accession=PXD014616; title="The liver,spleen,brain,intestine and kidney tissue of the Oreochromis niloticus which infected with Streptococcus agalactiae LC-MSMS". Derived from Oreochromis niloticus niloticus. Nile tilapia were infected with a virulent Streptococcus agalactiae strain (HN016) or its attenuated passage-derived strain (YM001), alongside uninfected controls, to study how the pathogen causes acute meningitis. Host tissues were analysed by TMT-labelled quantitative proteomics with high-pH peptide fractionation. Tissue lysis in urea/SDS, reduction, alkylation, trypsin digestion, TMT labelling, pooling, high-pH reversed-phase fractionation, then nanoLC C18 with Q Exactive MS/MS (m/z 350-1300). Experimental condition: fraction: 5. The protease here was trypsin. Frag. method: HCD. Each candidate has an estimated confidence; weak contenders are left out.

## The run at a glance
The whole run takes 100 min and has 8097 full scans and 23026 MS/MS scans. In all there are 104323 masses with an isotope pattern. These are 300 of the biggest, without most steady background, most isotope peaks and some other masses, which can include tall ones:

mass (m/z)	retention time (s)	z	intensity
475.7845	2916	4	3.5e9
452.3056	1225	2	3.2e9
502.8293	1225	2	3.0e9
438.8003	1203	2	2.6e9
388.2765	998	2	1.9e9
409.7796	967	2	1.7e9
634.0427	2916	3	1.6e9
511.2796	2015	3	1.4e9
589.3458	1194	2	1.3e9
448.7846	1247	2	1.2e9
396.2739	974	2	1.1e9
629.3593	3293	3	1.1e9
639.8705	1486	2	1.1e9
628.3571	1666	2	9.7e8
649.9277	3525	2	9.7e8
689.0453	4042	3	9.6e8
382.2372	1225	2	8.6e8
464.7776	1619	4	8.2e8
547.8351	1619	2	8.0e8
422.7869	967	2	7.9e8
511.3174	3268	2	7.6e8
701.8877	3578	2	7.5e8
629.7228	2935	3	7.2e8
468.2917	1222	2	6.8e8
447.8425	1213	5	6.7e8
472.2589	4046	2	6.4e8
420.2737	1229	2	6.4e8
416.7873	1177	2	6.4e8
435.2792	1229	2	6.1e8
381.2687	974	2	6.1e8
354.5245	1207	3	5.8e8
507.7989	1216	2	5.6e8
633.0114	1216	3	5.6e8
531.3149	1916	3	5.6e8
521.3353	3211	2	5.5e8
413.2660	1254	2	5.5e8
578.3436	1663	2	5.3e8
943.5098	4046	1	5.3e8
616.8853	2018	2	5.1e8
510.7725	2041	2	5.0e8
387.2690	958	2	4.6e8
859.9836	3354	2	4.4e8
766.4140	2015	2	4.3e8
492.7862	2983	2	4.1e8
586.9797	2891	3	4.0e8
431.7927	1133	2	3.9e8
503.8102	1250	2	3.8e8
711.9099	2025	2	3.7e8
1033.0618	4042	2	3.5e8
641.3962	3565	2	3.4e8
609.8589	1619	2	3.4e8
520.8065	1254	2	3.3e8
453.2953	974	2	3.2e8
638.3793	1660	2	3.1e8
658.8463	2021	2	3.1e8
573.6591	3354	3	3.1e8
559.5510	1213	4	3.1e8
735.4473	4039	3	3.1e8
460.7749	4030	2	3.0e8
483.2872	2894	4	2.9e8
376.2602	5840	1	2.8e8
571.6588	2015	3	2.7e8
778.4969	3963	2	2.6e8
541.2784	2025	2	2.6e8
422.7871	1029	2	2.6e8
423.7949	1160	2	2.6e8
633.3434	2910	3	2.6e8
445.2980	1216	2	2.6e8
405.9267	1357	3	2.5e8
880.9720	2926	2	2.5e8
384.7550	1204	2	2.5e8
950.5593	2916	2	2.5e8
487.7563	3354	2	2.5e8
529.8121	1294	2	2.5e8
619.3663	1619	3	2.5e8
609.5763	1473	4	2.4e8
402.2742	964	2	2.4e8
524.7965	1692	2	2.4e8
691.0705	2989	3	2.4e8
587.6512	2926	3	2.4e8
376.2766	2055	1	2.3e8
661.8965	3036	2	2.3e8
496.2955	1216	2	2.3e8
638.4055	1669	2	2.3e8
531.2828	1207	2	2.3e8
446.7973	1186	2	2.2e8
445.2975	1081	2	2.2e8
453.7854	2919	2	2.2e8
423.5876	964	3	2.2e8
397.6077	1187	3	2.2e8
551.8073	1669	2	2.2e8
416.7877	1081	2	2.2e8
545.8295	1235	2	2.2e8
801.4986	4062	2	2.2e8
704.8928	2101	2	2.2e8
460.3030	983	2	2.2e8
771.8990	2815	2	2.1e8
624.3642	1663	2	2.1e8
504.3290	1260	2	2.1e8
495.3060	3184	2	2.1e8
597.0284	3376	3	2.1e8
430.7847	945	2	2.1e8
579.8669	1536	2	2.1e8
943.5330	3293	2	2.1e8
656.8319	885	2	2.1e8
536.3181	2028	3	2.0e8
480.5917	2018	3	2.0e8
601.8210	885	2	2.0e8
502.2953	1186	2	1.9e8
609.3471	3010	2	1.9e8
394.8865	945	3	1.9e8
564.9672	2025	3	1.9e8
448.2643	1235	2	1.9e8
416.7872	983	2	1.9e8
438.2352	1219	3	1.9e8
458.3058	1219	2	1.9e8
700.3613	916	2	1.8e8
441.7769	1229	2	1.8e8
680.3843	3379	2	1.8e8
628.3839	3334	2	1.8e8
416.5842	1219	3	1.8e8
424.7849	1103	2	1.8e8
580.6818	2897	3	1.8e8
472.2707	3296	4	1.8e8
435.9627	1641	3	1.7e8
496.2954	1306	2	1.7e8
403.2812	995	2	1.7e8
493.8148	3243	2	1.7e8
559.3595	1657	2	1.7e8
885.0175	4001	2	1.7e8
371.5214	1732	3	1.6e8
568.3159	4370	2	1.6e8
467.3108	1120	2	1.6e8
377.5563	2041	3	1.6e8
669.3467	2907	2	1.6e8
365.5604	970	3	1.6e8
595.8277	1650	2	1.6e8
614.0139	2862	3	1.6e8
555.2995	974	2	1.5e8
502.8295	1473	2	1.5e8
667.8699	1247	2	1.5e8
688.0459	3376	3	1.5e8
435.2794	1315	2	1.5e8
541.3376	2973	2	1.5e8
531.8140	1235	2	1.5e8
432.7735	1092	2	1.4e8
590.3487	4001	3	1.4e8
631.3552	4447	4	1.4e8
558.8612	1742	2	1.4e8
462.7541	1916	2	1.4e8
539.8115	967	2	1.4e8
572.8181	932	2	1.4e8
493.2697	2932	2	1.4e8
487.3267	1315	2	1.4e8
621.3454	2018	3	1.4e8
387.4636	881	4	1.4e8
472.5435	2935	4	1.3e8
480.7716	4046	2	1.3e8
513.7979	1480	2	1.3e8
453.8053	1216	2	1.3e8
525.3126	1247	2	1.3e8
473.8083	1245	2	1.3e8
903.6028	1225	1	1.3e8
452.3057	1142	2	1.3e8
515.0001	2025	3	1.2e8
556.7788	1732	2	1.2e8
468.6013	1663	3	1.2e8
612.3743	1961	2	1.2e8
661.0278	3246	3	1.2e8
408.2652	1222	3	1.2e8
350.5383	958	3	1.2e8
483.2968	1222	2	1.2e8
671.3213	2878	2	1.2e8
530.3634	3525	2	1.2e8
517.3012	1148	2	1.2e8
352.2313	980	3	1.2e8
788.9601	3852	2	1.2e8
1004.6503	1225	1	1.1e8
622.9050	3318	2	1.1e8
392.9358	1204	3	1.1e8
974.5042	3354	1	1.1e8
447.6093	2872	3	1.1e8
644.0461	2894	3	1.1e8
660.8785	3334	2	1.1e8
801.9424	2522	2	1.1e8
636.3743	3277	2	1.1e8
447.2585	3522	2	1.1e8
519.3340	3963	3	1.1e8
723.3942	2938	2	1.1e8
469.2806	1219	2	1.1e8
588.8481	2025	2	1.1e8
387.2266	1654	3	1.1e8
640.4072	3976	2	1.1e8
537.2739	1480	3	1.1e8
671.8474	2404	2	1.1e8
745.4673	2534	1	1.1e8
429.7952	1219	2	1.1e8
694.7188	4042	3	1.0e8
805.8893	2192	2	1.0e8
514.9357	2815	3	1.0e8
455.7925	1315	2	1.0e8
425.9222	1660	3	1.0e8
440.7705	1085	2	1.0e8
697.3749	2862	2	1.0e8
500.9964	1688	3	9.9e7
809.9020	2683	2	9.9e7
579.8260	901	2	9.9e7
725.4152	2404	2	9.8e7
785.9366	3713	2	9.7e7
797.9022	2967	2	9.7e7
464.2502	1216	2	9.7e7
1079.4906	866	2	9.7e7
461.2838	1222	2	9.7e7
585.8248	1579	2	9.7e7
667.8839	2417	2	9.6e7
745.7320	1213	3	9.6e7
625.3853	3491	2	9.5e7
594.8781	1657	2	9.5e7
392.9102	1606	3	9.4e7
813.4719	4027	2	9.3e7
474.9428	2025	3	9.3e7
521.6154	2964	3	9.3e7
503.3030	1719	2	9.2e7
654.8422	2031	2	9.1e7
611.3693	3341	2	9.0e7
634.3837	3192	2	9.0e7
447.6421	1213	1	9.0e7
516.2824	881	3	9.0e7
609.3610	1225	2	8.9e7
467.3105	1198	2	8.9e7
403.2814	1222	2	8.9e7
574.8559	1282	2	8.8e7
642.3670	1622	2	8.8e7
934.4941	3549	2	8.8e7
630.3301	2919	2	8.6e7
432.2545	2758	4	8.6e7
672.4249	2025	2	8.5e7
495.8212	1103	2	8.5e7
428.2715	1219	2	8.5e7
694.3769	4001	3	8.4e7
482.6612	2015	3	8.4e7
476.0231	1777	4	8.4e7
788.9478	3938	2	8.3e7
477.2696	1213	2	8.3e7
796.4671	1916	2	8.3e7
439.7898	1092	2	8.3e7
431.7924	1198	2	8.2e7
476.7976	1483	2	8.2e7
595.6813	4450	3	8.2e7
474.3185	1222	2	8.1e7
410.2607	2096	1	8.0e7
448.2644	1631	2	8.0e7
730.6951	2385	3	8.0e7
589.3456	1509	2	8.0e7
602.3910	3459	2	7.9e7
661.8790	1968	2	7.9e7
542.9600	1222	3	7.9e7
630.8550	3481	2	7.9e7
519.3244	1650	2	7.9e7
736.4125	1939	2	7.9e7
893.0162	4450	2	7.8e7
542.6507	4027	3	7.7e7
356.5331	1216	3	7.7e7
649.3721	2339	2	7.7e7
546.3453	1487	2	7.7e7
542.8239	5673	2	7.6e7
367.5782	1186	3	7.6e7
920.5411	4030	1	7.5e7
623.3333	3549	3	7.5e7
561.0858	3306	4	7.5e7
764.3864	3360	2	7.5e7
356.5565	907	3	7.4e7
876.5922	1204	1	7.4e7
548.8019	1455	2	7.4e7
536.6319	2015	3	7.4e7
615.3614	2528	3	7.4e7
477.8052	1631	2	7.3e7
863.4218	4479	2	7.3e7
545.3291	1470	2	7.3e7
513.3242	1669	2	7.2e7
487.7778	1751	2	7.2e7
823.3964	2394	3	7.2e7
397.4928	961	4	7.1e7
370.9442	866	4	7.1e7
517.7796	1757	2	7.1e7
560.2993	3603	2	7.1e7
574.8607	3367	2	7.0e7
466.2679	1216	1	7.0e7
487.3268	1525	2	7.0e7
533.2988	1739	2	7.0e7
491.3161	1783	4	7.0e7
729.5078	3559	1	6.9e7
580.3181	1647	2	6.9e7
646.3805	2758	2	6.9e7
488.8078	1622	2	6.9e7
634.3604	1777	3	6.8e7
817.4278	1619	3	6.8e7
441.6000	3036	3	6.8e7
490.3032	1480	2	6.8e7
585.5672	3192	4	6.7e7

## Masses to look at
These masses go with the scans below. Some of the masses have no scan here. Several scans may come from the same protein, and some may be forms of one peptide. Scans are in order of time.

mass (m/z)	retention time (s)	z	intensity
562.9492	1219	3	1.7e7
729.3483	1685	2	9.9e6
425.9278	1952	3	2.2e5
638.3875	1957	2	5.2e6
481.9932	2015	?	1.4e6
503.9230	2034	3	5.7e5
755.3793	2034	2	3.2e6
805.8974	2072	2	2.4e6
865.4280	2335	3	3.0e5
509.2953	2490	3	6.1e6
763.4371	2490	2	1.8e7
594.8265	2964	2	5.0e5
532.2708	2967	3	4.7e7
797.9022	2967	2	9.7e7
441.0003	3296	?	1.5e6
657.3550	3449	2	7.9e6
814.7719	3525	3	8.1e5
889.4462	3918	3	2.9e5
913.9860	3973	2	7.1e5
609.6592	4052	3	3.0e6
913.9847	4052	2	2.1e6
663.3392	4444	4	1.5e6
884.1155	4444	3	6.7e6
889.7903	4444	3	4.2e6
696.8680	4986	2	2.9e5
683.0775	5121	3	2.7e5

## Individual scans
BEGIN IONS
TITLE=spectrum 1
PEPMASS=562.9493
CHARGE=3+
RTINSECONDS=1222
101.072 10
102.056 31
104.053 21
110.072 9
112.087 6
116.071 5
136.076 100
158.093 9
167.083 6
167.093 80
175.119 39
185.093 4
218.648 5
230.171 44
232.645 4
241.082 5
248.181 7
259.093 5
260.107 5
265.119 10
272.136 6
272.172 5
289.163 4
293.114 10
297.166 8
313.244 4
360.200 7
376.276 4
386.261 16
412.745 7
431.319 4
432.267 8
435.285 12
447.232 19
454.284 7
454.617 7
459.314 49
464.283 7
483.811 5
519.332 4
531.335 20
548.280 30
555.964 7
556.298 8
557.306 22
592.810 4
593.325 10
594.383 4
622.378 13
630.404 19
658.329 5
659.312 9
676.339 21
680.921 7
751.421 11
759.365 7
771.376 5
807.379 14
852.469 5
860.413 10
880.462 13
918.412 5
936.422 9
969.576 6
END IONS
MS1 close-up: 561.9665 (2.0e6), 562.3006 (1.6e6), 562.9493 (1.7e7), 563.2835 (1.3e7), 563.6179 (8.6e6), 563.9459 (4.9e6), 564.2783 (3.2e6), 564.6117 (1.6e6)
Candidates, best first: {"TK[TMT6plex]YEEMQTSANR": "99%"}
Peak assignments:
Imm-Q	101.072
Imm-E	102.056
Imm-M	104.053
Imm-R-NH3	112.087
Imm-Y	136.076
y1-NH3	158.093
y1	175.119
cleaved tag	230.171
int. EE-H2O	241.082
int. EE	259.093
int. MQ	260.107
int. YE-CO	265.119
y2-NH3	272.136
y2	289.163
int. YE	293.114
y3	360.200
a2	431.319
y4	447.232
b2	459.314
y5	548.280
a3	594.383
b3	622.378
y6-H2O	658.329
y6-NH3	659.312
y6	676.339
b4	751.421
y7	807.379
a5	852.469
b5	880.462
y8-H2O	918.412
y8	936.422

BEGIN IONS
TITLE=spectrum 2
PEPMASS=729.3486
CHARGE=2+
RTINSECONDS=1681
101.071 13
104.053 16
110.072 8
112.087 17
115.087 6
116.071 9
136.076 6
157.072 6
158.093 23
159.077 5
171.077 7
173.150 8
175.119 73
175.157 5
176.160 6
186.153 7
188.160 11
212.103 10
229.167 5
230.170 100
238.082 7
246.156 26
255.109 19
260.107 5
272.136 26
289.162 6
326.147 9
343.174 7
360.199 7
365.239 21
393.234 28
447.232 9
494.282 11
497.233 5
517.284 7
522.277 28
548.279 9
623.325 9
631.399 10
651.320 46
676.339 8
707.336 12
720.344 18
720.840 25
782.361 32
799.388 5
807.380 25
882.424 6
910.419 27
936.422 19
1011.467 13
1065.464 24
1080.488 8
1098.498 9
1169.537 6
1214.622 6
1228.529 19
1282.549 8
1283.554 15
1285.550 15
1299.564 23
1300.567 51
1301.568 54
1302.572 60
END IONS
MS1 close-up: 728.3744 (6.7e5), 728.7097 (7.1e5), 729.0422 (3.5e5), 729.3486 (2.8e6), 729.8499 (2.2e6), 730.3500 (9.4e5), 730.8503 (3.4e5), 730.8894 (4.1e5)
Relative to scan 1, the neutral mass is about 229.14 Da lighter. The peaks in common include that scan's y1, y2, y3, y4, y5, y6, y7 and y8. Moved by the same mass: scan 1's b3 to 393.234 (b1 here), b4 to 522.277 (b2 here), b5 to 651.320 (b3 here).
Candidates, best first: {"[TMT6plex]-YEEMQTSANR": "99%"}
Peak assignments:
Imm-Q	101.071
Imm-M	104.053
Imm-R-NH3	112.087
Imm-Y	136.076
y1-NH3	158.093
int. SA	159.077
y1	175.119
cleaved tag	230.170
int. MQ	260.107
y2-NH3	272.136
y2	289.162
y3-NH3	343.174
y3	360.199
a1	365.239
b1	393.234
y4	447.232
a2	494.282
b2	522.277
y5	548.279
a3	623.325
b3	651.320
y6	676.339
precursor-H2O++	720.344
precursor-NH3++	720.840
b4	782.361
y7	807.380
a5	882.424
b5	910.419
y8	936.422
b6	1011.467
y9	1065.464
b7-H2O	1080.488
b7	1098.498
b8	1169.537

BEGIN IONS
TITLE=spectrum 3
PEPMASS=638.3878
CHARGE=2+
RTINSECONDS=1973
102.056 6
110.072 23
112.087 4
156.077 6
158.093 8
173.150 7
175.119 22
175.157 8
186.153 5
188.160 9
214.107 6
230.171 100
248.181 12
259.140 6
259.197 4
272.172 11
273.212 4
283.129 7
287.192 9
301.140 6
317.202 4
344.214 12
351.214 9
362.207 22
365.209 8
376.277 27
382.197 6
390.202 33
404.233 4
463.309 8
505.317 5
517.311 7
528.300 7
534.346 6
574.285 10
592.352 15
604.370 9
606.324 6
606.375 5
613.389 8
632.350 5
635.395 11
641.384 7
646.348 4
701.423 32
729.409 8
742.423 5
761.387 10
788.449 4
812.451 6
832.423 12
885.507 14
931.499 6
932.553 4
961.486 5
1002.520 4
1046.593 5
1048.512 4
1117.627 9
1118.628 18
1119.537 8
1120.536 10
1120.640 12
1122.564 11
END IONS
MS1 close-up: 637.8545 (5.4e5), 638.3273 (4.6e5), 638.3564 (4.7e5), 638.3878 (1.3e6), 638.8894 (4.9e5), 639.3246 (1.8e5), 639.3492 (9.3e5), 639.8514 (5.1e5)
Candidates, best first: {"[TMT6plex]-GGPSITASK[TMT6plex]": "99%"}
Peak assignments:
cleaved tag	230.171
a1	259.197
b1	287.192
b2	344.214
y1	376.277
y2	463.309
b4	528.300
y3	534.346
a5	613.389
y4	635.395
b5	641.384

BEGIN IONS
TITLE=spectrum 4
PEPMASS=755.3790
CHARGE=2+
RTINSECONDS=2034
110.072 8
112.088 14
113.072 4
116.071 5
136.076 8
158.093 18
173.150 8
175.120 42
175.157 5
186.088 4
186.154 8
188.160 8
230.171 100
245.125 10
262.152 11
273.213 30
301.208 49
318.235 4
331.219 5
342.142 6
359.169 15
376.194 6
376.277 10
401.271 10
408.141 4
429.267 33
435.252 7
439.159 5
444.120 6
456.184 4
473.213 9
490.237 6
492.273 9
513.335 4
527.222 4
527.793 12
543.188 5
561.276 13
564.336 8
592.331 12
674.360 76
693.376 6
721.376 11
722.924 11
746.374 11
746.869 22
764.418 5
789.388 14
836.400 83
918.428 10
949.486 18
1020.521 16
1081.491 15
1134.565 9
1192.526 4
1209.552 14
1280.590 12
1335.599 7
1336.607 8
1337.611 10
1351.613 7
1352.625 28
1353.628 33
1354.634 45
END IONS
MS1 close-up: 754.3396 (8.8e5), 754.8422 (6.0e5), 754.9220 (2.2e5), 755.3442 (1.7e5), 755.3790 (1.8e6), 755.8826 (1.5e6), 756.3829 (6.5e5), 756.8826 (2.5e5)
Candidates, best first: {"[TMT6plex]-AQYEDIANNSR": "99%"}
Peak assignments:
Imm-R-NH3	112.088
Imm-Y	136.076
y1-NH3	158.093
y1	175.120
int. AN	186.088
cleaved tag	230.171
y2-NH3	245.125
y2	262.152
a1	273.213
b1	301.208
y3-NH3	359.169
y3	376.194
a2	401.271
int. YED	408.141
b2	429.267
y4-NH3	473.213
y4	490.237
y5	561.276
a3	564.336
b3	592.331
y6	674.360
a4	693.376
b4	721.376
precursor-H2O++	746.374
precursor-NH3++	746.869
y7	789.388
b5	836.400
y8	918.428
b6	949.486
b7	1020.521
y9	1081.491
b8	1134.565
y10-NH3	1192.526
y10	1209.552

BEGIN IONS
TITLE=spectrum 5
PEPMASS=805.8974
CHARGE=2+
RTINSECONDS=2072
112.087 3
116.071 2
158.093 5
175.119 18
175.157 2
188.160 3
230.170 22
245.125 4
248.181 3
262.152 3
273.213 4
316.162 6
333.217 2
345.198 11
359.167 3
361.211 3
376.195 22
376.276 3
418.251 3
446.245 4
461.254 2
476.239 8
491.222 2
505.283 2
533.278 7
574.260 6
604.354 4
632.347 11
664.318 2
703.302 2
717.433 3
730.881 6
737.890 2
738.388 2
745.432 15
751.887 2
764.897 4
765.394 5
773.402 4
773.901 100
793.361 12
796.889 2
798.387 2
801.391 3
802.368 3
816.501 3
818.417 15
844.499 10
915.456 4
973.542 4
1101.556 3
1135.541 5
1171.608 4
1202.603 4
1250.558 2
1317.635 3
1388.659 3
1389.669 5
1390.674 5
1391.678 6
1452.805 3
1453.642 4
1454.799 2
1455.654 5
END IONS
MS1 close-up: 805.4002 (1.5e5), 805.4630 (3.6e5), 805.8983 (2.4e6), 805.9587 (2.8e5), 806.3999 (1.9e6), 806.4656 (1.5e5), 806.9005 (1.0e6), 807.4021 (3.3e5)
Candidates, best first: {"[TMT6plex]-DTSVIVEM[Oxidation]DNSR": "99%"}
Peak assignments:
Imm-R-NH3	112.087
y1-NH3	158.093
y1	175.119
cleaved tag	230.170
y2-NH3	245.125
y2	262.152
b1	345.198
y3-NH3	359.167
y3	376.195
a2	418.251
b2	446.245
y4	491.222
a3	505.283
b3	533.278
y5-CH4SO	574.260
a4	604.354
b4	632.347
y6-CH4SO	703.302
a5	717.433
b5	745.432
precursor-CH4SO++	773.901
precursor-H2O++	796.889
y7-CH4SO	802.368
a6	816.501
b6	844.499
y8-CH4SO	915.456
b7	973.542
y10-CH4SO	1101.556
b9-CH4SO	1171.608
y11-CH4SO	1202.603
Further peaks fit a co-eluting peptide: [TMT6plex]-MDSTEPPYSQAR (2+), giving b2 476.239, b4 664.318, b5 793.361, y7 818.417, y10 1135.541

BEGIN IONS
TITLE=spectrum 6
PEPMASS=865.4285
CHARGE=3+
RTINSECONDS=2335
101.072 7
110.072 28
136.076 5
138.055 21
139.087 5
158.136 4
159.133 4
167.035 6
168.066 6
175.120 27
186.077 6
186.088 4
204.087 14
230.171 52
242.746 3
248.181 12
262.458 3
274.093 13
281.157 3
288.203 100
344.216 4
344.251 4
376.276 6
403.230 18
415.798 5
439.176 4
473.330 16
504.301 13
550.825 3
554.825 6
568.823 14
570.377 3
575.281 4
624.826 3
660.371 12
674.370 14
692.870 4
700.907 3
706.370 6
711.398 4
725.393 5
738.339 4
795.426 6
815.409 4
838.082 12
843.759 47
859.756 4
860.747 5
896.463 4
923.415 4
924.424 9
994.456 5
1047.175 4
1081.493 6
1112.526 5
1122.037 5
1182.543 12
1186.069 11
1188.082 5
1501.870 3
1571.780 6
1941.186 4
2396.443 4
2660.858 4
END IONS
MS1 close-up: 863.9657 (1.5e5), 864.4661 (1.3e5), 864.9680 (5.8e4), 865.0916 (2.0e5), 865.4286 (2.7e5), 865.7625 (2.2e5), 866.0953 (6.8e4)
Candidates, best first: {"[TMT6plex]-QK[TMT6plex]YEEM[Oxidation]QTSAGQYGDDLR selected as M+1": "99%"}
Peak assignments:
Imm-Q	101.072
Imm-Y	136.076
y1	175.120
cleaved tag	230.171
y2	288.203
y3	403.230
b4++	504.301
b5++	568.823
y5	575.281
b7++	706.370
y6	738.339
precursor-CH4SO+++	843.759
y8	923.415
y8 isotope	924.424
y9	994.456
y10	1081.493
y11	1182.543

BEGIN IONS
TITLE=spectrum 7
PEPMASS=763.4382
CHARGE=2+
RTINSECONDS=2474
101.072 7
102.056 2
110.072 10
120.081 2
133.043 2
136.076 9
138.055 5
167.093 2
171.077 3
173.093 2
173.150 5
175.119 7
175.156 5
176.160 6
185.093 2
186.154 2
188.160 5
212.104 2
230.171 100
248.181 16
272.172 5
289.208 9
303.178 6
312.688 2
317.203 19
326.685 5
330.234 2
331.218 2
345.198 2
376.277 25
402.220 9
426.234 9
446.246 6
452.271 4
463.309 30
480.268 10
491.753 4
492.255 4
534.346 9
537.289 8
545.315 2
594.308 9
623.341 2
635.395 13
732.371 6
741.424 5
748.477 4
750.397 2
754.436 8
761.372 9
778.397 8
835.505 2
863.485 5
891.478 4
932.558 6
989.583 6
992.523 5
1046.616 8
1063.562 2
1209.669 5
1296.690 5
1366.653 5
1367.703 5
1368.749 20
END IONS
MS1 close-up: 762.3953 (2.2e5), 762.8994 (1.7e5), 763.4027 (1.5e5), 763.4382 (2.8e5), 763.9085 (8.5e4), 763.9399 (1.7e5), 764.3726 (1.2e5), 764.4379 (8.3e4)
Relative to scan 3, this peptide measures about 250.10 Da heavier. Recurring here: scan 3's y1, y2, y3 and y4. Moved by the same mass: that scan's b1 to 537.289 (b3 here), b2 to 594.308 (b4 here), b4 to 778.397 (b6 here), b5 to 891.478 (b7 here).
Candidates, best first: {"[TMT6plex]-SYGGPSITASK[TMT6plex]": "99%"}
Peak assignments:
Imm-Y	136.076
int. GGP	212.104
cleaved tag	230.171
a1	289.208
b1	317.203
y1	376.277
a2	452.271
y2	463.309
b2	480.268
y3	534.346
b3	537.289
b4	594.308
y4	635.395
y5	748.477
a6	750.397
precursor-H2O++	754.436
b6	778.397
y6	835.505
a7	863.485
b7	891.478
y7	932.558
y8	989.583
b8	992.523
y9	1046.616
b9	1063.562
y10	1209.669

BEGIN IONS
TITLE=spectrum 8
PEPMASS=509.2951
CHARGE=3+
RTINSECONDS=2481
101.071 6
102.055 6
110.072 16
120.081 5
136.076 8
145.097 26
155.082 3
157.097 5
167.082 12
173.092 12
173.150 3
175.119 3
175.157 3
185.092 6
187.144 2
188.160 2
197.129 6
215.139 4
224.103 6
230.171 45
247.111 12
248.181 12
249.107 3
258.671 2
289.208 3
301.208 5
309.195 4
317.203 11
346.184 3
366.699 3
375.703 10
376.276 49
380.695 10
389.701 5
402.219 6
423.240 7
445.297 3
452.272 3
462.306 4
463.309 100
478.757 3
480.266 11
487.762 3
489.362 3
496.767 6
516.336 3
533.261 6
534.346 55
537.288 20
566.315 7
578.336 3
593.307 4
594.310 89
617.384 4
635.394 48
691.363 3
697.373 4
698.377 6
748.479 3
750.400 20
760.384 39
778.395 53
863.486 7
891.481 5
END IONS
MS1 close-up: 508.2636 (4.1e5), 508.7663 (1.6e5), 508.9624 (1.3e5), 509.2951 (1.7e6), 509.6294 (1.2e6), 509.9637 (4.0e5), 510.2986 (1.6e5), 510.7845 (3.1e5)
The same neutral mass as scan 7, at another charge and at about the same time. The peaks in common include scan 7's b4, b6, b7, y1, y2, y3, y4 and y5.
Candidates, best first: {"[TMT6plex]-SYGGPSITASK[TMT6plex]": "99%"}
Peak assignments:
Imm-Y	136.076
int. TA-CO	145.097
int. GP	155.082
int. PS-CO	157.097
int. PS-H2O	167.082
int. TA	173.092
int. PS	185.092
int. IT-CO	187.144
int. IT-H2O	197.129
int. IT	215.139
cleaved tag	230.171
y3-H2O++	258.671
a1	289.208
y4-H2O++	309.195
b1	317.203
y1	376.276
y2-H2O	445.297
a2	452.272
y2	463.309
b2	480.266
y3-H2O	516.336
y3	534.346
b3	537.288
a4	566.315
b4	594.310
y4-H2O	617.384
y4	635.394
b5	691.363
y5	748.479
a6	750.400
b6-H2O	760.384
b6	778.395
a7	863.486
b7	891.481

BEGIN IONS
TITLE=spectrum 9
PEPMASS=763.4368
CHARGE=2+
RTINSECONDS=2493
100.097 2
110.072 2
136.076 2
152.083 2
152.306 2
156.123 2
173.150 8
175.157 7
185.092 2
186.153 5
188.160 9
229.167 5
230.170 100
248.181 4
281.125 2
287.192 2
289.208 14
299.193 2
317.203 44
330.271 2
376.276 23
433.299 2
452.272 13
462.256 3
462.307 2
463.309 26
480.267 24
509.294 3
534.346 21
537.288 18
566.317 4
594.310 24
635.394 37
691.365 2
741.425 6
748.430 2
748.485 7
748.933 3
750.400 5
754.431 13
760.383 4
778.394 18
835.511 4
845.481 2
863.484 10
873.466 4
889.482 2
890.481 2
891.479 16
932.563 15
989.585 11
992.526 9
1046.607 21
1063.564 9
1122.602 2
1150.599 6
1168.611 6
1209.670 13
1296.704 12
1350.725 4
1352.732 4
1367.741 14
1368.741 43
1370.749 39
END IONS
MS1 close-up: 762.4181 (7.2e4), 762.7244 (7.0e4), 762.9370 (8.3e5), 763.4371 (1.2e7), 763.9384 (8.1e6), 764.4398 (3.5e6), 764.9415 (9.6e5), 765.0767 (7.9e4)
The same precursor as scan 7 and at about the same time. Recurring here: that scan's y3, y4, y5, y6, y7, y8, y9 and y10.
Candidates, best first: {"[TMT6plex]-SYGGPSITASK[TMT6plex]": "99%"}
Peak assignments:
Imm-Y	136.076
int. PS	185.092
cleaved tag	230.170
a1	289.208
b1	317.203
y1	376.276
a2	452.272
b2-H2O	462.256
y2	463.309
b2	480.267
a3	509.294
y3	534.346
b3	537.288
a4	566.317
b4	594.310
y4	635.394
b5	691.365
y5	748.485
a6	750.400
precursor-H2O++	754.431
b6-H2O	760.383
b6	778.394
y6	835.511
a7	863.484
b7-H2O	873.466
b7	891.479
y7	932.563
y8	989.585
b8	992.526
y9	1046.607
b9	1063.564
a10	1122.602
b10	1150.599
y10	1209.670

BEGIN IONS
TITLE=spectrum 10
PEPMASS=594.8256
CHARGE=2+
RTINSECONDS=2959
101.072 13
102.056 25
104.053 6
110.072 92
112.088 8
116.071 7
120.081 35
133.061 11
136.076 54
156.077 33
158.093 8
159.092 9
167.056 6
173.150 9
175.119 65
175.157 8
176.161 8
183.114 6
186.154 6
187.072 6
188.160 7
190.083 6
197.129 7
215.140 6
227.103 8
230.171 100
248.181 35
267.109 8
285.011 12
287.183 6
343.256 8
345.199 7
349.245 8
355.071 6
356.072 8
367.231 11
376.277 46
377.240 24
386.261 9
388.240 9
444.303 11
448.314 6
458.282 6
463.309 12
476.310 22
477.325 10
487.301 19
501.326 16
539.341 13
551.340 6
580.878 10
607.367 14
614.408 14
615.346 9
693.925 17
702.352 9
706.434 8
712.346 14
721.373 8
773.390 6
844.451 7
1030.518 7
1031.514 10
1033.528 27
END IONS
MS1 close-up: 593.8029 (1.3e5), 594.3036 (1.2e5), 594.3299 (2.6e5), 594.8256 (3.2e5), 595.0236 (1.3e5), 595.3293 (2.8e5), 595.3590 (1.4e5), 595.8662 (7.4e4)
Candidates, best first: {"[TMT6plex]-DLEDALQR": "90%"}
Peak assignments:
Imm-Q	101.072
Imm-E	102.056
Imm-R-NH3	112.088
y1-NH3	158.093
y1	175.119
cleaved tag	230.171
b1	345.199
b2	458.282
y4	487.301
b4	702.352
b5	773.390
y7	844.451

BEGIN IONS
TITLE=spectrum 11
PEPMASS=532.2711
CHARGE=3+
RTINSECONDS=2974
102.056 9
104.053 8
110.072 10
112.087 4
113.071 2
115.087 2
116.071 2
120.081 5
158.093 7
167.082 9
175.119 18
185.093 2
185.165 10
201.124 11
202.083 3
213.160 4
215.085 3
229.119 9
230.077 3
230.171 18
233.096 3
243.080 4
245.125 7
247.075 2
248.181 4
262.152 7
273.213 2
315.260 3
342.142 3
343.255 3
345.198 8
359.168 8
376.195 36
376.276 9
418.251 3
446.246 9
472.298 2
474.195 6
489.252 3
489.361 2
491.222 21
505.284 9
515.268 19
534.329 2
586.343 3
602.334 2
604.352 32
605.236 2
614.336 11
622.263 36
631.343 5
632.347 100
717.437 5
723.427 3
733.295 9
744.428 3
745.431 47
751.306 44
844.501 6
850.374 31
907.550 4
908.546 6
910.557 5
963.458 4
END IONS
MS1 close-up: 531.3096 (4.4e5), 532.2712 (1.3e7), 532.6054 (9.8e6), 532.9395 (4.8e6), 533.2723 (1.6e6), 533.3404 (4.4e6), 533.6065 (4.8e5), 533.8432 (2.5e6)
Relative to scan 5, the neutral mass is about 15.99 Da lighter. The peaks in common include that scan's b2, b4, b5, b6, y1, y2, y3 and y4.
Candidates, best first: {"[TMT6plex]-DTSVIVEMDNSR": "99%"}
Peak assignments:
Imm-E	102.056
Imm-M	104.053
Imm-R-NH3	112.087
y1-NH3	158.093
y1	175.119
int. VI-CO	185.165
int. VE-CO	201.124
int. NS	202.083
int. VI	213.160
int. VE	229.119
int. DN	230.077
cleaved tag	230.171
y2-NH3	245.125
int. MD	247.075
y2	262.152
b1	345.198
y3-NH3	359.168
y3	376.195
a2	418.251
b2	446.246
y4-NH3	474.195
y4	491.222
a3	505.284
b3-H2O	515.268
a4	604.352
y5-NH3	605.236
b4-H2O	614.336
y5	622.263
b4	632.347
a5	717.437
y6-H2O	733.295
b5	745.431
y6	751.306
b6	844.501
y7	850.374
y8	963.458

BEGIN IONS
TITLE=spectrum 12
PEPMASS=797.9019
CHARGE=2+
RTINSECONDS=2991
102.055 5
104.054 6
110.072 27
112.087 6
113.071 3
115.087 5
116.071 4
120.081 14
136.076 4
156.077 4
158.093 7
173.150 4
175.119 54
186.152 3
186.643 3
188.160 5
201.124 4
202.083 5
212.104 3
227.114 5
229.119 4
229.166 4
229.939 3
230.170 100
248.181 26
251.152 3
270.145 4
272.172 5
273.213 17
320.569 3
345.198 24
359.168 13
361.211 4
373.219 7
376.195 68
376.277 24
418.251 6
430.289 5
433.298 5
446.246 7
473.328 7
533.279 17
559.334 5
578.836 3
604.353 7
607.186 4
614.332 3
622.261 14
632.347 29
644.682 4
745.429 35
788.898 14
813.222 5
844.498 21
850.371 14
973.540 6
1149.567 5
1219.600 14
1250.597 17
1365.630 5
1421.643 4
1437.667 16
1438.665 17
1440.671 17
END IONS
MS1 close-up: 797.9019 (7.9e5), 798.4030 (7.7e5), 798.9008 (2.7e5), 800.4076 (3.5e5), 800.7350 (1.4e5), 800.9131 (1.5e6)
Same neutral mass as scan 11, at another charge and at about the same time. Recurring here: scan 11's b2, b4, b5, b6, y1, y3, y5 and y7.
Candidates, best first: {"[TMT6plex]-DTSVIVEMDNSR": "99%"}
Peak assignments:
Imm-E	102.055
Imm-M	104.054
Imm-R-NH3	112.087
y1-NH3	158.093
y1	175.119
int. VE-CO	201.124
int. NS	202.083
int. VE	229.119
cleaved tag	230.170
b1	345.198
y3-NH3	359.168
y3	376.195
a2	418.251
b2	446.246
b3	533.279
a4	604.353
b4-H2O	614.332
y5	622.261
b4	632.347
b5	745.429
precursor-H2O++	788.898
b6	844.498
y7	850.371
b7	973.540
y10	1149.567
b9	1219.600
y11	1250.597

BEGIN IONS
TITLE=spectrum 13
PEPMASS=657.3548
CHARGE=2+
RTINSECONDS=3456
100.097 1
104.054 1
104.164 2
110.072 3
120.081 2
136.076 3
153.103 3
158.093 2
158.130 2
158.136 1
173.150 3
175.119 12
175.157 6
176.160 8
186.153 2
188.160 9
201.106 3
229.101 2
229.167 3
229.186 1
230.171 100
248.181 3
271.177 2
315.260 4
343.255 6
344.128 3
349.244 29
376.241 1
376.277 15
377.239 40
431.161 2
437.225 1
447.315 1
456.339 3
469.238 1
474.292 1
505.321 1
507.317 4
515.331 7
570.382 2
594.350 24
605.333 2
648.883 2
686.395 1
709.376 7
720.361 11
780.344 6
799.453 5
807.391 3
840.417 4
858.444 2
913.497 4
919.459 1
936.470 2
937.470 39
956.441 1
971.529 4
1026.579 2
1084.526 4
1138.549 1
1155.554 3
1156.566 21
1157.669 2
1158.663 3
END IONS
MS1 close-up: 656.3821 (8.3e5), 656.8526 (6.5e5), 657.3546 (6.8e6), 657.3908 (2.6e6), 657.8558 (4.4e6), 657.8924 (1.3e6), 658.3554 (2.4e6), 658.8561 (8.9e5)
Candidates, best first: {"[TMT6plex]-FPMDSMK[TMT6plex]": "99%"}
Peak assignments:
Imm-M	104.054
Imm-F	120.081
int. PM-CO	201.106
int. PM	229.101
cleaved tag	230.171
int. PMD	344.128
a1	349.244
y1	376.277
b1	377.239
int. PMDS	431.161
y6++	469.238
b2	474.292
y2	507.317
y3	594.350
b3	605.333
y4	709.376
b4	720.361
b5	807.391
y5	840.417
y6-H2O	919.459
y6	937.470

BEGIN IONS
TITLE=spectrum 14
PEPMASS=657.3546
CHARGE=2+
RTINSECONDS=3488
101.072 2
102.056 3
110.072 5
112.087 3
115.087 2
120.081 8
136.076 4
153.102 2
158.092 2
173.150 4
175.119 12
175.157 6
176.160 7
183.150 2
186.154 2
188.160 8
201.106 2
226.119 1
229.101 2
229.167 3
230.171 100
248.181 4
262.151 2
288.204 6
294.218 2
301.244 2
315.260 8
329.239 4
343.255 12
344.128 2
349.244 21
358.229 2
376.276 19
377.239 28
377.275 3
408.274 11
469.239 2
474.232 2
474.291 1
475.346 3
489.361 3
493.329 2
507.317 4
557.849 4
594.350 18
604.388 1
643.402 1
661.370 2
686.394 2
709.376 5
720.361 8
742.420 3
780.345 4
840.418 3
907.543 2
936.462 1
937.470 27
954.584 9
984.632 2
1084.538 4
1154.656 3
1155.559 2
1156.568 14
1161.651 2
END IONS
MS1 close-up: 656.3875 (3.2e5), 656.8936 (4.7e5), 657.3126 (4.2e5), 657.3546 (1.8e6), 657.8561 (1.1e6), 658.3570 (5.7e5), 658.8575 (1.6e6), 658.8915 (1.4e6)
Same precursor as scan 13. The peaks in common include scan 13's b4, y1, y2, y3, y4, y5, y6 and y6++.
Candidates, best first: {"[TMT6plex]-FPMDSMK[TMT6plex]": "99%"}
Peak assignments:
Imm-F	120.081
cleaved tag	230.171
int. PMD	344.128
a1	349.244
y1	376.276
b1	377.239
y6++	469.239
b2	474.291
y2	507.317
y3	594.350
y4	709.376
b4	720.361
y5	840.418
y6	937.470

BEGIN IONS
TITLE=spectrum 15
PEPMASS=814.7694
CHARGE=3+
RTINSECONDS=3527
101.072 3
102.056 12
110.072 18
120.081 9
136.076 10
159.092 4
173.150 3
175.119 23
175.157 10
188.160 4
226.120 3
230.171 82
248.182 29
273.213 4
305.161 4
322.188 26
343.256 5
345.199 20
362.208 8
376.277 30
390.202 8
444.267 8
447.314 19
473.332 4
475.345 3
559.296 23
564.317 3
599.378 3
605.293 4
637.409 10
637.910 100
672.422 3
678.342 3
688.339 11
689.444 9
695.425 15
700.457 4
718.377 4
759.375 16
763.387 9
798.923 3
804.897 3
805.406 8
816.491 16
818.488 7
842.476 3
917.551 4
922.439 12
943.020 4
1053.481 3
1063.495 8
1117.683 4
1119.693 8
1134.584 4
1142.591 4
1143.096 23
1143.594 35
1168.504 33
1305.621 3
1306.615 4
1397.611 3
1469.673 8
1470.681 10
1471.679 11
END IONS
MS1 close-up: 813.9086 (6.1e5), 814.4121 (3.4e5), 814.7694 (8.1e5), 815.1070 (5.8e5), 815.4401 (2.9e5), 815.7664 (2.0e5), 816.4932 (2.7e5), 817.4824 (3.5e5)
Candidates, best first: {"[TMT6plex]-DVDEAYMN[Deamidated]K[TMT6plex]VELEAK[TMT6plex]": "90%"}
Peak assignments:
Imm-E	102.056
Imm-Y	136.076
cleaved tag	230.171
b1	345.199
y1	376.277
b2	444.267
y2	447.314
b3	559.296
y7++	637.910
y4-NH3	672.422
b4	688.339
y4	689.444
y8++	695.425
b5	759.375
b9++	763.387
y5	818.488
y10++	842.476
y6	917.551
b6	922.439
b7	1053.481
b8	1168.504

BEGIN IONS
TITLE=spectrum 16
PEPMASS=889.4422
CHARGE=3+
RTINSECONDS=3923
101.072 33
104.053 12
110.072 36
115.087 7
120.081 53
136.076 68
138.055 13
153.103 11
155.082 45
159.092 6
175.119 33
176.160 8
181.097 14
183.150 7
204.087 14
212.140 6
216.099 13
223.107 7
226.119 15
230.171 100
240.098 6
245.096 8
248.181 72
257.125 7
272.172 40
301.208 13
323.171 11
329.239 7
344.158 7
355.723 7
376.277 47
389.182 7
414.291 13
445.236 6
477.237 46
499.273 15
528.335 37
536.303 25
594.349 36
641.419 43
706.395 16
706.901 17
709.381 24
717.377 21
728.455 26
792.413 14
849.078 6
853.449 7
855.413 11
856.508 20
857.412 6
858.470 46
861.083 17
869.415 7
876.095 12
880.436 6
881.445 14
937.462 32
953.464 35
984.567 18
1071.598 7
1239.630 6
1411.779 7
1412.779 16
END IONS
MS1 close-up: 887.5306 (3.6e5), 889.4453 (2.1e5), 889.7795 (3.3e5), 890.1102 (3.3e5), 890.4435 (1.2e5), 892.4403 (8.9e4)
Compared with scan 13, the neutral mass is about 1352.61 Da heavier. Shared peaks include that scan's y1, y3 and y4.
Candidates, best first: {"[TMT6plex]-AINISQQSTSYSGFPM[Oxidation]DSMK[TMT6plex]": "90%"}
Peak assignments:
Imm-Q	101.072
Imm-M	104.053
Imm-F	120.081
Imm-Y	136.076
cleaved tag	230.171
b1	301.208
int. SQQ	344.158
y1	376.277
int. SGFP	389.182
b2	414.291
y6-CH4SO++	445.236
y6++	477.237
b3	528.335
y3	594.349
b4	641.419
y4	709.381
b5	728.455
y5-CH4SO	792.413
b6	856.508
y6	953.464
b7	984.567
b8	1071.598

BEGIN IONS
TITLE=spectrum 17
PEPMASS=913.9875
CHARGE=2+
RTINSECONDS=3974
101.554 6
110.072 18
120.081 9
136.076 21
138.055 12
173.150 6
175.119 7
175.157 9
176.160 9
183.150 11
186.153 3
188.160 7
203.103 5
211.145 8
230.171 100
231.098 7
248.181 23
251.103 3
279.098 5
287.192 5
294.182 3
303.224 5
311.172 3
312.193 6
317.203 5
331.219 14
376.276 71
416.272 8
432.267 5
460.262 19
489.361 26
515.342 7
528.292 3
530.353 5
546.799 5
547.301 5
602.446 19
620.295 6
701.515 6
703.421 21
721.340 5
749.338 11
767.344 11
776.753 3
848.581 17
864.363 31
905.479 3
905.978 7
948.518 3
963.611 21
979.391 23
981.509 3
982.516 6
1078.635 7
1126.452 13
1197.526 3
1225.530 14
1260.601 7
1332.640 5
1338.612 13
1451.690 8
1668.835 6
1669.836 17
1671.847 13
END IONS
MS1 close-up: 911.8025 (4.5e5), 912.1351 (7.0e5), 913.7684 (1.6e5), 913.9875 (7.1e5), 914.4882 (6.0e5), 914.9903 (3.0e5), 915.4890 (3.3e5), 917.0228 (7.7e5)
Candidates, best first: {"[TMT6plex]-TEC[Carbamidomethyl]EN[Deamidated]DFVLIK[TMT6plex]": "99%"}
Peak assignments:
Imm-F	120.081
cleaved tag	230.171
a1	303.224
b1	331.219
y1	376.276
a2	432.267
b2	460.262
y2	489.361
y3	602.446
b3	620.295
y4	701.515
a4	721.340
b4	749.338
y5	848.581
b5	864.363
precursor-NH3++	905.479
y6	963.611
b6	979.391
y7	1078.635
b7	1126.452
a8	1197.526
b8	1225.530
b9	1338.612
b10	1451.690

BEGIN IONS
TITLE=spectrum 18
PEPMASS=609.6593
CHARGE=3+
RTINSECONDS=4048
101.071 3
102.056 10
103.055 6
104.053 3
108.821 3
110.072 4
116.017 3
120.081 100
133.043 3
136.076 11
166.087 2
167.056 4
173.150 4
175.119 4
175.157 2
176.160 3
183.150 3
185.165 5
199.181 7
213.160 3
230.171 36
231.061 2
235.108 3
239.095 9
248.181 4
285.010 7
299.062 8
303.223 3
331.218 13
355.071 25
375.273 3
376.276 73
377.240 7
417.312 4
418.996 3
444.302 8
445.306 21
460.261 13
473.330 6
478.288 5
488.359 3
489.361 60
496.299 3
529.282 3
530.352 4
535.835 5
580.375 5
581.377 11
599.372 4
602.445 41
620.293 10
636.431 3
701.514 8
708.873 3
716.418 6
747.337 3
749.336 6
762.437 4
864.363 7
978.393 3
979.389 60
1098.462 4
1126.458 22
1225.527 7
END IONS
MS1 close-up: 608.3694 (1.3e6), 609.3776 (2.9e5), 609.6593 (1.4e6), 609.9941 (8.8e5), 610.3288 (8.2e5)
The same neutral mass as scan 17, at another charge. The peaks in common include scan 17's b5, b6, b7, b8, y1, y2, y3 and y4.
Candidates, best first: {"[TMT6plex]-TEC[Carbamidomethyl]EN[Deamidated]DFVLIK[TMT6plex]": "99%"}
Peak assignments:
Imm-E	102.056
Imm-F	120.081
Imm-C(cam)	133.043
int. VL-CO	185.165
int. VL	213.160
cleaved tag	230.171
int. N[Deamidated]D	231.061
a1	303.223
b1	331.218
y1	376.276
b2	460.261
y2	489.361
y3	602.445
b3	620.293
y4	701.514
b4	749.336
b5	864.363
b6	979.389
a7	1098.462
b7	1126.458
b8	1225.527

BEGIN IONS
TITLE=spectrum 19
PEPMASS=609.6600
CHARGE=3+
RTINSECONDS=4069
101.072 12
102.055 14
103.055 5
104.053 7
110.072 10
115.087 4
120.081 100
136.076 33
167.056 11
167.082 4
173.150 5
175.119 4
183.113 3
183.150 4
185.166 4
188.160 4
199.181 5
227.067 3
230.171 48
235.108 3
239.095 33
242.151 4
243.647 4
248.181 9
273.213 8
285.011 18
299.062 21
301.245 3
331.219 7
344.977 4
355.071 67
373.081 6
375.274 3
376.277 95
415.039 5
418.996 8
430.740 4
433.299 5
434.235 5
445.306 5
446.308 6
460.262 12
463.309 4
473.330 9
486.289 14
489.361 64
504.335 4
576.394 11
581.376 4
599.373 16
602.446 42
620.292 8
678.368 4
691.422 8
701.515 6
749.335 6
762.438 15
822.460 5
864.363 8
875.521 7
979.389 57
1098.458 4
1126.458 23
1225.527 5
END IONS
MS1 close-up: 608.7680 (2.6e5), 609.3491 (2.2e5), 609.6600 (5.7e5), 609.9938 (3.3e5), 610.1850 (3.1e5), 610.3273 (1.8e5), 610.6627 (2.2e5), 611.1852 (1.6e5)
The same precursor as scan 18 and at about the same time. Shared peaks include that scan's b5, b6, b7, b8, y1, y2, y3 and y4.
Candidates, best first: {"[TMT6plex]-TEC[Carbamidomethyl]EN[Deamidated]DFVLIK[TMT6plex]": "99%"}
Peak assignments:
Imm-E	102.055
Imm-F	120.081
cleaved tag	230.171
b1	331.219
y1	376.277
b2	460.262
y2	489.361
y3	602.446
b3	620.292
y4	701.515
b4	749.335
b5	864.363
b6	979.389
a7	1098.458
b7	1126.458
b8	1225.527

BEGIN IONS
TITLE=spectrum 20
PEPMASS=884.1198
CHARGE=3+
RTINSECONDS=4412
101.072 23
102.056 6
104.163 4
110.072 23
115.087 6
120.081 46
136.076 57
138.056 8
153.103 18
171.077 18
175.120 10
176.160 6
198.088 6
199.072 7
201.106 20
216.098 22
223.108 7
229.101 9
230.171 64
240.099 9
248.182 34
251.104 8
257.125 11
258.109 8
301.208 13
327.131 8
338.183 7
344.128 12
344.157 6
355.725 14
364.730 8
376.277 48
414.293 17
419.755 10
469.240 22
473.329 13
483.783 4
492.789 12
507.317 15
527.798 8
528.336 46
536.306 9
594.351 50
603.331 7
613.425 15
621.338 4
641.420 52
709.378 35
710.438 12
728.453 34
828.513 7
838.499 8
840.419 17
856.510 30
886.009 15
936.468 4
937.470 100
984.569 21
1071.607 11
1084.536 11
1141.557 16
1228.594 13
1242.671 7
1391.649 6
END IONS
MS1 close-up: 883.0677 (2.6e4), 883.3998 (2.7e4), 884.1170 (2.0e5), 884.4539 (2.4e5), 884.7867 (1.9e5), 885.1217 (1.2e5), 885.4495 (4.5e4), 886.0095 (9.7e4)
Against scan 16, this peptide measures about 15.97 Da lighter. The peaks in common include that scan's b4, b5, b6, b7, b8, y1, y3 and y4.
Candidates, best first: {"[TMT6plex]-AINISQQSTSYSGFPMDSMK[TMT6plex]": "90%"}
Peak assignments:
Imm-Q	101.072
Imm-F	120.081
Imm-Y	136.076
int. SQ-H2O	198.088
int. PM-CO	201.106
int. SQ	216.098
int. SY-CO	223.108
int. PM	229.101
cleaved tag	230.171
int. SY	251.104
int. QQ	257.125
b1	301.208
int. PMD	344.128
int. SQQ	344.157
y1	376.277
b2	414.293
y6++	469.240
y2	507.317
b3	528.336
y3	594.351
a4	613.425
b4	641.420
y4	709.378
b5-H2O	710.438
b5	728.453
a6	828.513
b6-H2O	838.499
y5	840.419
b6	856.510
y6	937.470
b7	984.569
b8	1071.607
y7	1084.536
y8	1141.557
y9	1228.594
y10	1391.649

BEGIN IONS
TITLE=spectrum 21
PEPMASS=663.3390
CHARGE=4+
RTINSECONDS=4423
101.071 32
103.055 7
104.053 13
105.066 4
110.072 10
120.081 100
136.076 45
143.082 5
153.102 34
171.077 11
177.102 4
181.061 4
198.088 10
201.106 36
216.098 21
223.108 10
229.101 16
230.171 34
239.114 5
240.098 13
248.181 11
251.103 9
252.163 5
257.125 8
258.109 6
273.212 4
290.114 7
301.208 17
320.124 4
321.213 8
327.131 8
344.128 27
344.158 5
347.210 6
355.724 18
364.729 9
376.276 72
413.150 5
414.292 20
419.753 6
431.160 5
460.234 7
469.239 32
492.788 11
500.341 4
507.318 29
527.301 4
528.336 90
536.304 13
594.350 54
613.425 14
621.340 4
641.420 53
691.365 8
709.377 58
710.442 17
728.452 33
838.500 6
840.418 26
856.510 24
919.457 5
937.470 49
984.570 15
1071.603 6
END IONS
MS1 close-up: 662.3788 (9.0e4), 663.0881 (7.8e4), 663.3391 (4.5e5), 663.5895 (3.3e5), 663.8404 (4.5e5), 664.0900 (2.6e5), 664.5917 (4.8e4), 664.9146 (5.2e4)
The same neutral mass as scan 20, at another charge and at about the same time. Recurring here: that scan's b8, y1, y2, y3, y4, y5, y6 and y6++.
Candidates, best first: {"[TMT6plex]-AINISQQSTSYSGFPMDSMK[TMT6plex]": "99%"}
Peak assignments:
Imm-Q	101.071
Imm-M	104.053
Imm-F	120.081
Imm-Y	136.076
int. SQ-H2O	198.088
int. PM-CO	201.106
int. SQ	216.098
int. SY-CO	223.108
int. PM	229.101
cleaved tag	230.171
int. SY	251.103
int. QQ	257.125
a1	273.212
b1	301.208
int. PMD	344.128
int. SQQ	344.158
y1	376.276
b2	414.292
int. PMDS	431.160
y6-H2O++	460.234
y6++	469.239
a3	500.341
y2	507.318
b3	528.336
y3	594.350
a4	613.425
b4	641.420
y4-H2O	691.365
y4	709.377
b5-H2O	710.442
b5	728.452
b6-H2O	838.500
y5	840.418
b6	856.510
y6-H2O	919.457
y6	937.470
b7	984.570
b8	1071.603

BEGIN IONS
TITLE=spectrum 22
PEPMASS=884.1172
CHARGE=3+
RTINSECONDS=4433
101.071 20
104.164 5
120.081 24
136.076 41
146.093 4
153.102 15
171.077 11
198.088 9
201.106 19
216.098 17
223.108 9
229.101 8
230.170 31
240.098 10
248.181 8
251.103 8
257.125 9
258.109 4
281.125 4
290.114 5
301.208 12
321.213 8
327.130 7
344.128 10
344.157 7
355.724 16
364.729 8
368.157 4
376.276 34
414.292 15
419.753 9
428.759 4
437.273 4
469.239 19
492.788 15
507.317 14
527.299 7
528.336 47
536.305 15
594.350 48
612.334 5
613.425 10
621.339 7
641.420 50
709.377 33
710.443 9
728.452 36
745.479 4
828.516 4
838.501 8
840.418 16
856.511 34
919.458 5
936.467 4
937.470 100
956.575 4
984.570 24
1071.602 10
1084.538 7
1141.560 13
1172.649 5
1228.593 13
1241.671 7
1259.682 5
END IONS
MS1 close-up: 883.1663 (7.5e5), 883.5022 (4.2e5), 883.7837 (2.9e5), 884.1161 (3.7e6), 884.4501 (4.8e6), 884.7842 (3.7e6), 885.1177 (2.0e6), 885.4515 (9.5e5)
The same neutral mass as scan 21, at another charge and at about the same time. The peaks in common include scan 21's b8, y1, y2, y3, y4, y5, y6 and y6++.
Candidates, best first: {"[TMT6plex]-AINISQQSTSYSGFPMDSMK[TMT6plex]": "99%"}
Peak assignments:
Imm-Q	101.071
Imm-F	120.081
Imm-Y	136.076
int. SQ-H2O	198.088
int. PM-CO	201.106
int. SQ	216.098
int. SY-CO	223.108
int. PM	229.101
cleaved tag	230.170
int. SY	251.103
int. QQ	257.125
b1	301.208
int. PMD	344.128
int. SQQ	344.157
y1	376.276
b2	414.292
y6++	469.239
y2	507.317
b3	528.336
y3	594.350
a4	613.425
b4	641.420
y4	709.377
b5-H2O	710.443
b5	728.452
a6	828.516
b6-H2O	838.501
y5	840.418
b6	856.511
y6-H2O	919.458
y6	937.470
a7	956.575
b7	984.570
b8	1071.602
y7	1084.538
y8	1141.560
b9	1172.649
y9	1228.593
b10-H2O	1241.671
b10	1259.682

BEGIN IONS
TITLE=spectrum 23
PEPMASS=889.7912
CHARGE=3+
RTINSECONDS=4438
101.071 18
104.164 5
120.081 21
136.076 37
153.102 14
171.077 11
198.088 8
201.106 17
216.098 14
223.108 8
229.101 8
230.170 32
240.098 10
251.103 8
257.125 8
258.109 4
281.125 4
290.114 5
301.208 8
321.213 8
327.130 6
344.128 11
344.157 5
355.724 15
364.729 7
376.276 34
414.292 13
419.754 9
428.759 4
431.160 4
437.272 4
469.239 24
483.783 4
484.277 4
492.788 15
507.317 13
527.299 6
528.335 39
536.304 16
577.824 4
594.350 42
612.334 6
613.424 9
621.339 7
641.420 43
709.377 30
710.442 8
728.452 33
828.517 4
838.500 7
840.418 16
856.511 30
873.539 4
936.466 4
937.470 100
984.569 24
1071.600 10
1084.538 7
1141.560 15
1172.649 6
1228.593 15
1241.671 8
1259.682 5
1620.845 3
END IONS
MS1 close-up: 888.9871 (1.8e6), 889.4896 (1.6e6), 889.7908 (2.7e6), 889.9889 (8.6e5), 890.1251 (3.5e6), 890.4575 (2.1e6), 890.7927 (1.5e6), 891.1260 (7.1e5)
Candidates, best first: {"[TMT6plex]-AINISQQSTSYSGFP[Oxidation]MDSMK[TMT6plex] selected as M+1": "80%", "[TMT6plex]-AINISQQSTSYSGFPM[Oxidation]DSMK[TMT6plex] selected as M+1": "10%"}
Peak assignments (best match):
Imm-Q	101.071
Imm-F	120.081
Imm-Y	136.076
int. SQ-H2O	198.088
int. SQ	216.098
int. SY-CO	223.108
cleaved tag	230.170
int. SY	251.103
int. QQ	257.125
b1	301.208
int. SQQ	344.157
y1	376.276
b2	414.292
y2	507.317
b3	528.335
y3	594.350
a4	613.424
b4	641.420
y4	709.377
b5-H2O	710.442
b5	728.452
a6	828.517
b6-H2O	838.500
y5	840.418
b6	856.511
b7	984.569
b8	1071.600
b9	1172.649
b10-H2O	1241.671
b10	1259.682

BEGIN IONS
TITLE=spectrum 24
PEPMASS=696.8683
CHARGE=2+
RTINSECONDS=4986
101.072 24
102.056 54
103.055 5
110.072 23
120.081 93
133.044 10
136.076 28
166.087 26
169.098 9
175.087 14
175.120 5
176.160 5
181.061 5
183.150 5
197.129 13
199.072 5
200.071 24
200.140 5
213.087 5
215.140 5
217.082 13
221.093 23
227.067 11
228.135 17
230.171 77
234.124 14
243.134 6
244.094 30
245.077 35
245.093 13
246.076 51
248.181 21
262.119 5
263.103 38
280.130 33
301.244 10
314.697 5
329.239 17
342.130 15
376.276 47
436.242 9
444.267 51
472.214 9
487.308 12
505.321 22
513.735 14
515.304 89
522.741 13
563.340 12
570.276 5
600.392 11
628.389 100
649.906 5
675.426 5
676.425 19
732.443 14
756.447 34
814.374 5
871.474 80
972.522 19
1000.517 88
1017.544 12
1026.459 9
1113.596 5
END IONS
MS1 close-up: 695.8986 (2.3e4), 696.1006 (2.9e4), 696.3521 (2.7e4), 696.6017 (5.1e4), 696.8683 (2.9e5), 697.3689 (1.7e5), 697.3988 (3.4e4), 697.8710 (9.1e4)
Candidates, best first: {"[TMT6plex]-VDALQDEINF": "99%"}
Peak assignments:
Imm-Q	101.072
Imm-E	102.056
Imm-F	120.081
y1	166.087
int. IN-CO	200.140
int. EI-CO	215.140
int. DE-CO	217.082
int. DE-H2O	227.067
int. IN	228.135
cleaved tag	230.171
int. EI	243.134
int. QD	244.094
int. DE	245.077
y2-H2O	262.119
y2-NH3	263.103
y2	280.130
a1	301.244
b1	329.239
b2	444.267
a3	487.308
b3	515.304
a4	600.392
b4	628.389
b5	756.447
b6	871.474
a7	972.522
b7	1000.517
b8	1113.596

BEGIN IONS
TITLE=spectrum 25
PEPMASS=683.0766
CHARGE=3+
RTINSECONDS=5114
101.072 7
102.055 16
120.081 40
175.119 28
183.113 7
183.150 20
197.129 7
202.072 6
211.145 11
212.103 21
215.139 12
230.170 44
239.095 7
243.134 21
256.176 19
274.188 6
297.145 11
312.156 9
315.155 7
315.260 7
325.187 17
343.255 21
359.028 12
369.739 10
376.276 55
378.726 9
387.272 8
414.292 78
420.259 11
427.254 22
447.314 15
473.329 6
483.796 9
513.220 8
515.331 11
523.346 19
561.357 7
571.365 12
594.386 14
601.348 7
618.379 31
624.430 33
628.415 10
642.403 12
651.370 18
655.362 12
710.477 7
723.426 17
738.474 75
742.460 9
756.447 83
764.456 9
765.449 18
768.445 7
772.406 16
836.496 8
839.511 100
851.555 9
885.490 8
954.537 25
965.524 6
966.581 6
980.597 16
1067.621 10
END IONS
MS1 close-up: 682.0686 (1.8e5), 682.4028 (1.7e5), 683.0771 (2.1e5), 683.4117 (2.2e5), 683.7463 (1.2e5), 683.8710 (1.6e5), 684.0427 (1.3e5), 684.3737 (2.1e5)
Candidates, best first: {"[TMT6plex]-LAPLNLEIDPNIQLVR": "99%"}
Peak assignments:
Imm-Q	101.072
Imm-E	102.055
y1	175.119
cleaved tag	230.170
y2-H2O	256.176
y2	274.188
a1	315.260
int. PLN	325.187
b1	343.255
y3	387.272
b2	414.292
y7++	420.259
y4	515.331
b4	624.430
y5	628.415
a5	710.477
b5	738.474
y6	742.460
y7	839.511
b6	851.555
y8	954.537
b7	980.597
y9	1067.621

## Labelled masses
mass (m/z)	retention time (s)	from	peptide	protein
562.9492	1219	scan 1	TK[TMT6plex]YEEMQTSANR	krt8 (or a close relative)
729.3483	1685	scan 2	[TMT6plex]-YEEMQTSANR	krt8 (or a close relative)
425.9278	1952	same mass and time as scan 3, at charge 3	[TMT6plex]-GGPSITASK[TMT6plex]	krt8 (or a close relative)
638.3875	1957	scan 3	[TMT6plex]-GGPSITASK[TMT6plex]	krt8 (or a close relative)
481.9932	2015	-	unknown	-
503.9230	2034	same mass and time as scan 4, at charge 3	[TMT6plex]-AQYEDIANNSR	a variant or close relative of krt8
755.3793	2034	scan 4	[TMT6plex]-AQYEDIANNSR	a variant or close relative of krt8
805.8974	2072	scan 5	[TMT6plex]-DTSVIVEM[Oxidation]DNSR	krt8 (or a close relative)
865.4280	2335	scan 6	[TMT6plex]-QK[TMT6plex]YEEM[Oxidation]QTSAGQYGDDLR selected as M+1	a variant or close relative of krt8
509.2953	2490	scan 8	[TMT6plex]-SYGGPSITASK[TMT6plex]	krt8 (or a close relative)
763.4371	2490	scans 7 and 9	[TMT6plex]-SYGGPSITASK[TMT6plex]	krt8 (or a close relative)
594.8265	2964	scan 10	[TMT6plex]-DLEDALQR	krt8 (or a close relative)
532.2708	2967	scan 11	[TMT6plex]-DTSVIVEMDNSR	krt8 (or a close relative)
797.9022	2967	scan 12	[TMT6plex]-DTSVIVEMDNSR	krt8 (or a close relative)
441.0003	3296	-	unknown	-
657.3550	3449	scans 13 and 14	[TMT6plex]-FPMDSMK[TMT6plex]	krt8 (or a close relative)
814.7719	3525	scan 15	[TMT6plex]-DVDEAYMN[Deamidated]K[TMT6plex]VELEAK[TMT6plex]	krt8 (or a close relative)
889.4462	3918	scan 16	[TMT6plex]-AINISQQSTSYSGFPM[Oxidation]DSMK[TMT6plex]	krt8 (or a close relative)
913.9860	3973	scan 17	[TMT6plex]-TEC[Carbamidomethyl]EN[Deamidated]DFVLIK[TMT6plex]	krt8 (or a close relative)
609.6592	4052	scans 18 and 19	[TMT6plex]-TEC[Carbamidomethyl]EN[Deamidated]DFVLIK[TMT6plex]	krt8 (or a close relative)
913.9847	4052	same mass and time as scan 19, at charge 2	[TMT6plex]-TEC[Carbamidomethyl]EN[Deamidated]DFVLIK[TMT6plex]	krt8 (or a close relative)
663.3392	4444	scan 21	[TMT6plex]-AINISQQSTSYSGFPMDSMK[TMT6plex]	krt8 (or a close relative)
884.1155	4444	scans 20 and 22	[TMT6plex]-AINISQQSTSYSGFPMDSMK[TMT6plex]	krt8 (or a close relative)
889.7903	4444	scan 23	[TMT6plex]-AINISQQSTSYSGFP[Oxidation]MDSMK[TMT6plex] selected as M+1 (site uncertain)	krt8 (or a close relative)
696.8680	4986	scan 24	[TMT6plex]-VDALQDEINF	a variant or close relative of krt8
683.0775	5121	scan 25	[TMT6plex]-LAPLNLEIDPNIQLVR	krt8 (or a close relative)

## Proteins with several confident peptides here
- Scans 1, 2, 3, 4, 5, 6, 7, 8, 9, 10, 11, 12, 13, 14, 15, 16, 17, 18, 19, 20, 21, 22, 23, 24 and 25: 14 peptides of Keratin 8 (krt8, I3JRI8) or of its close relatives.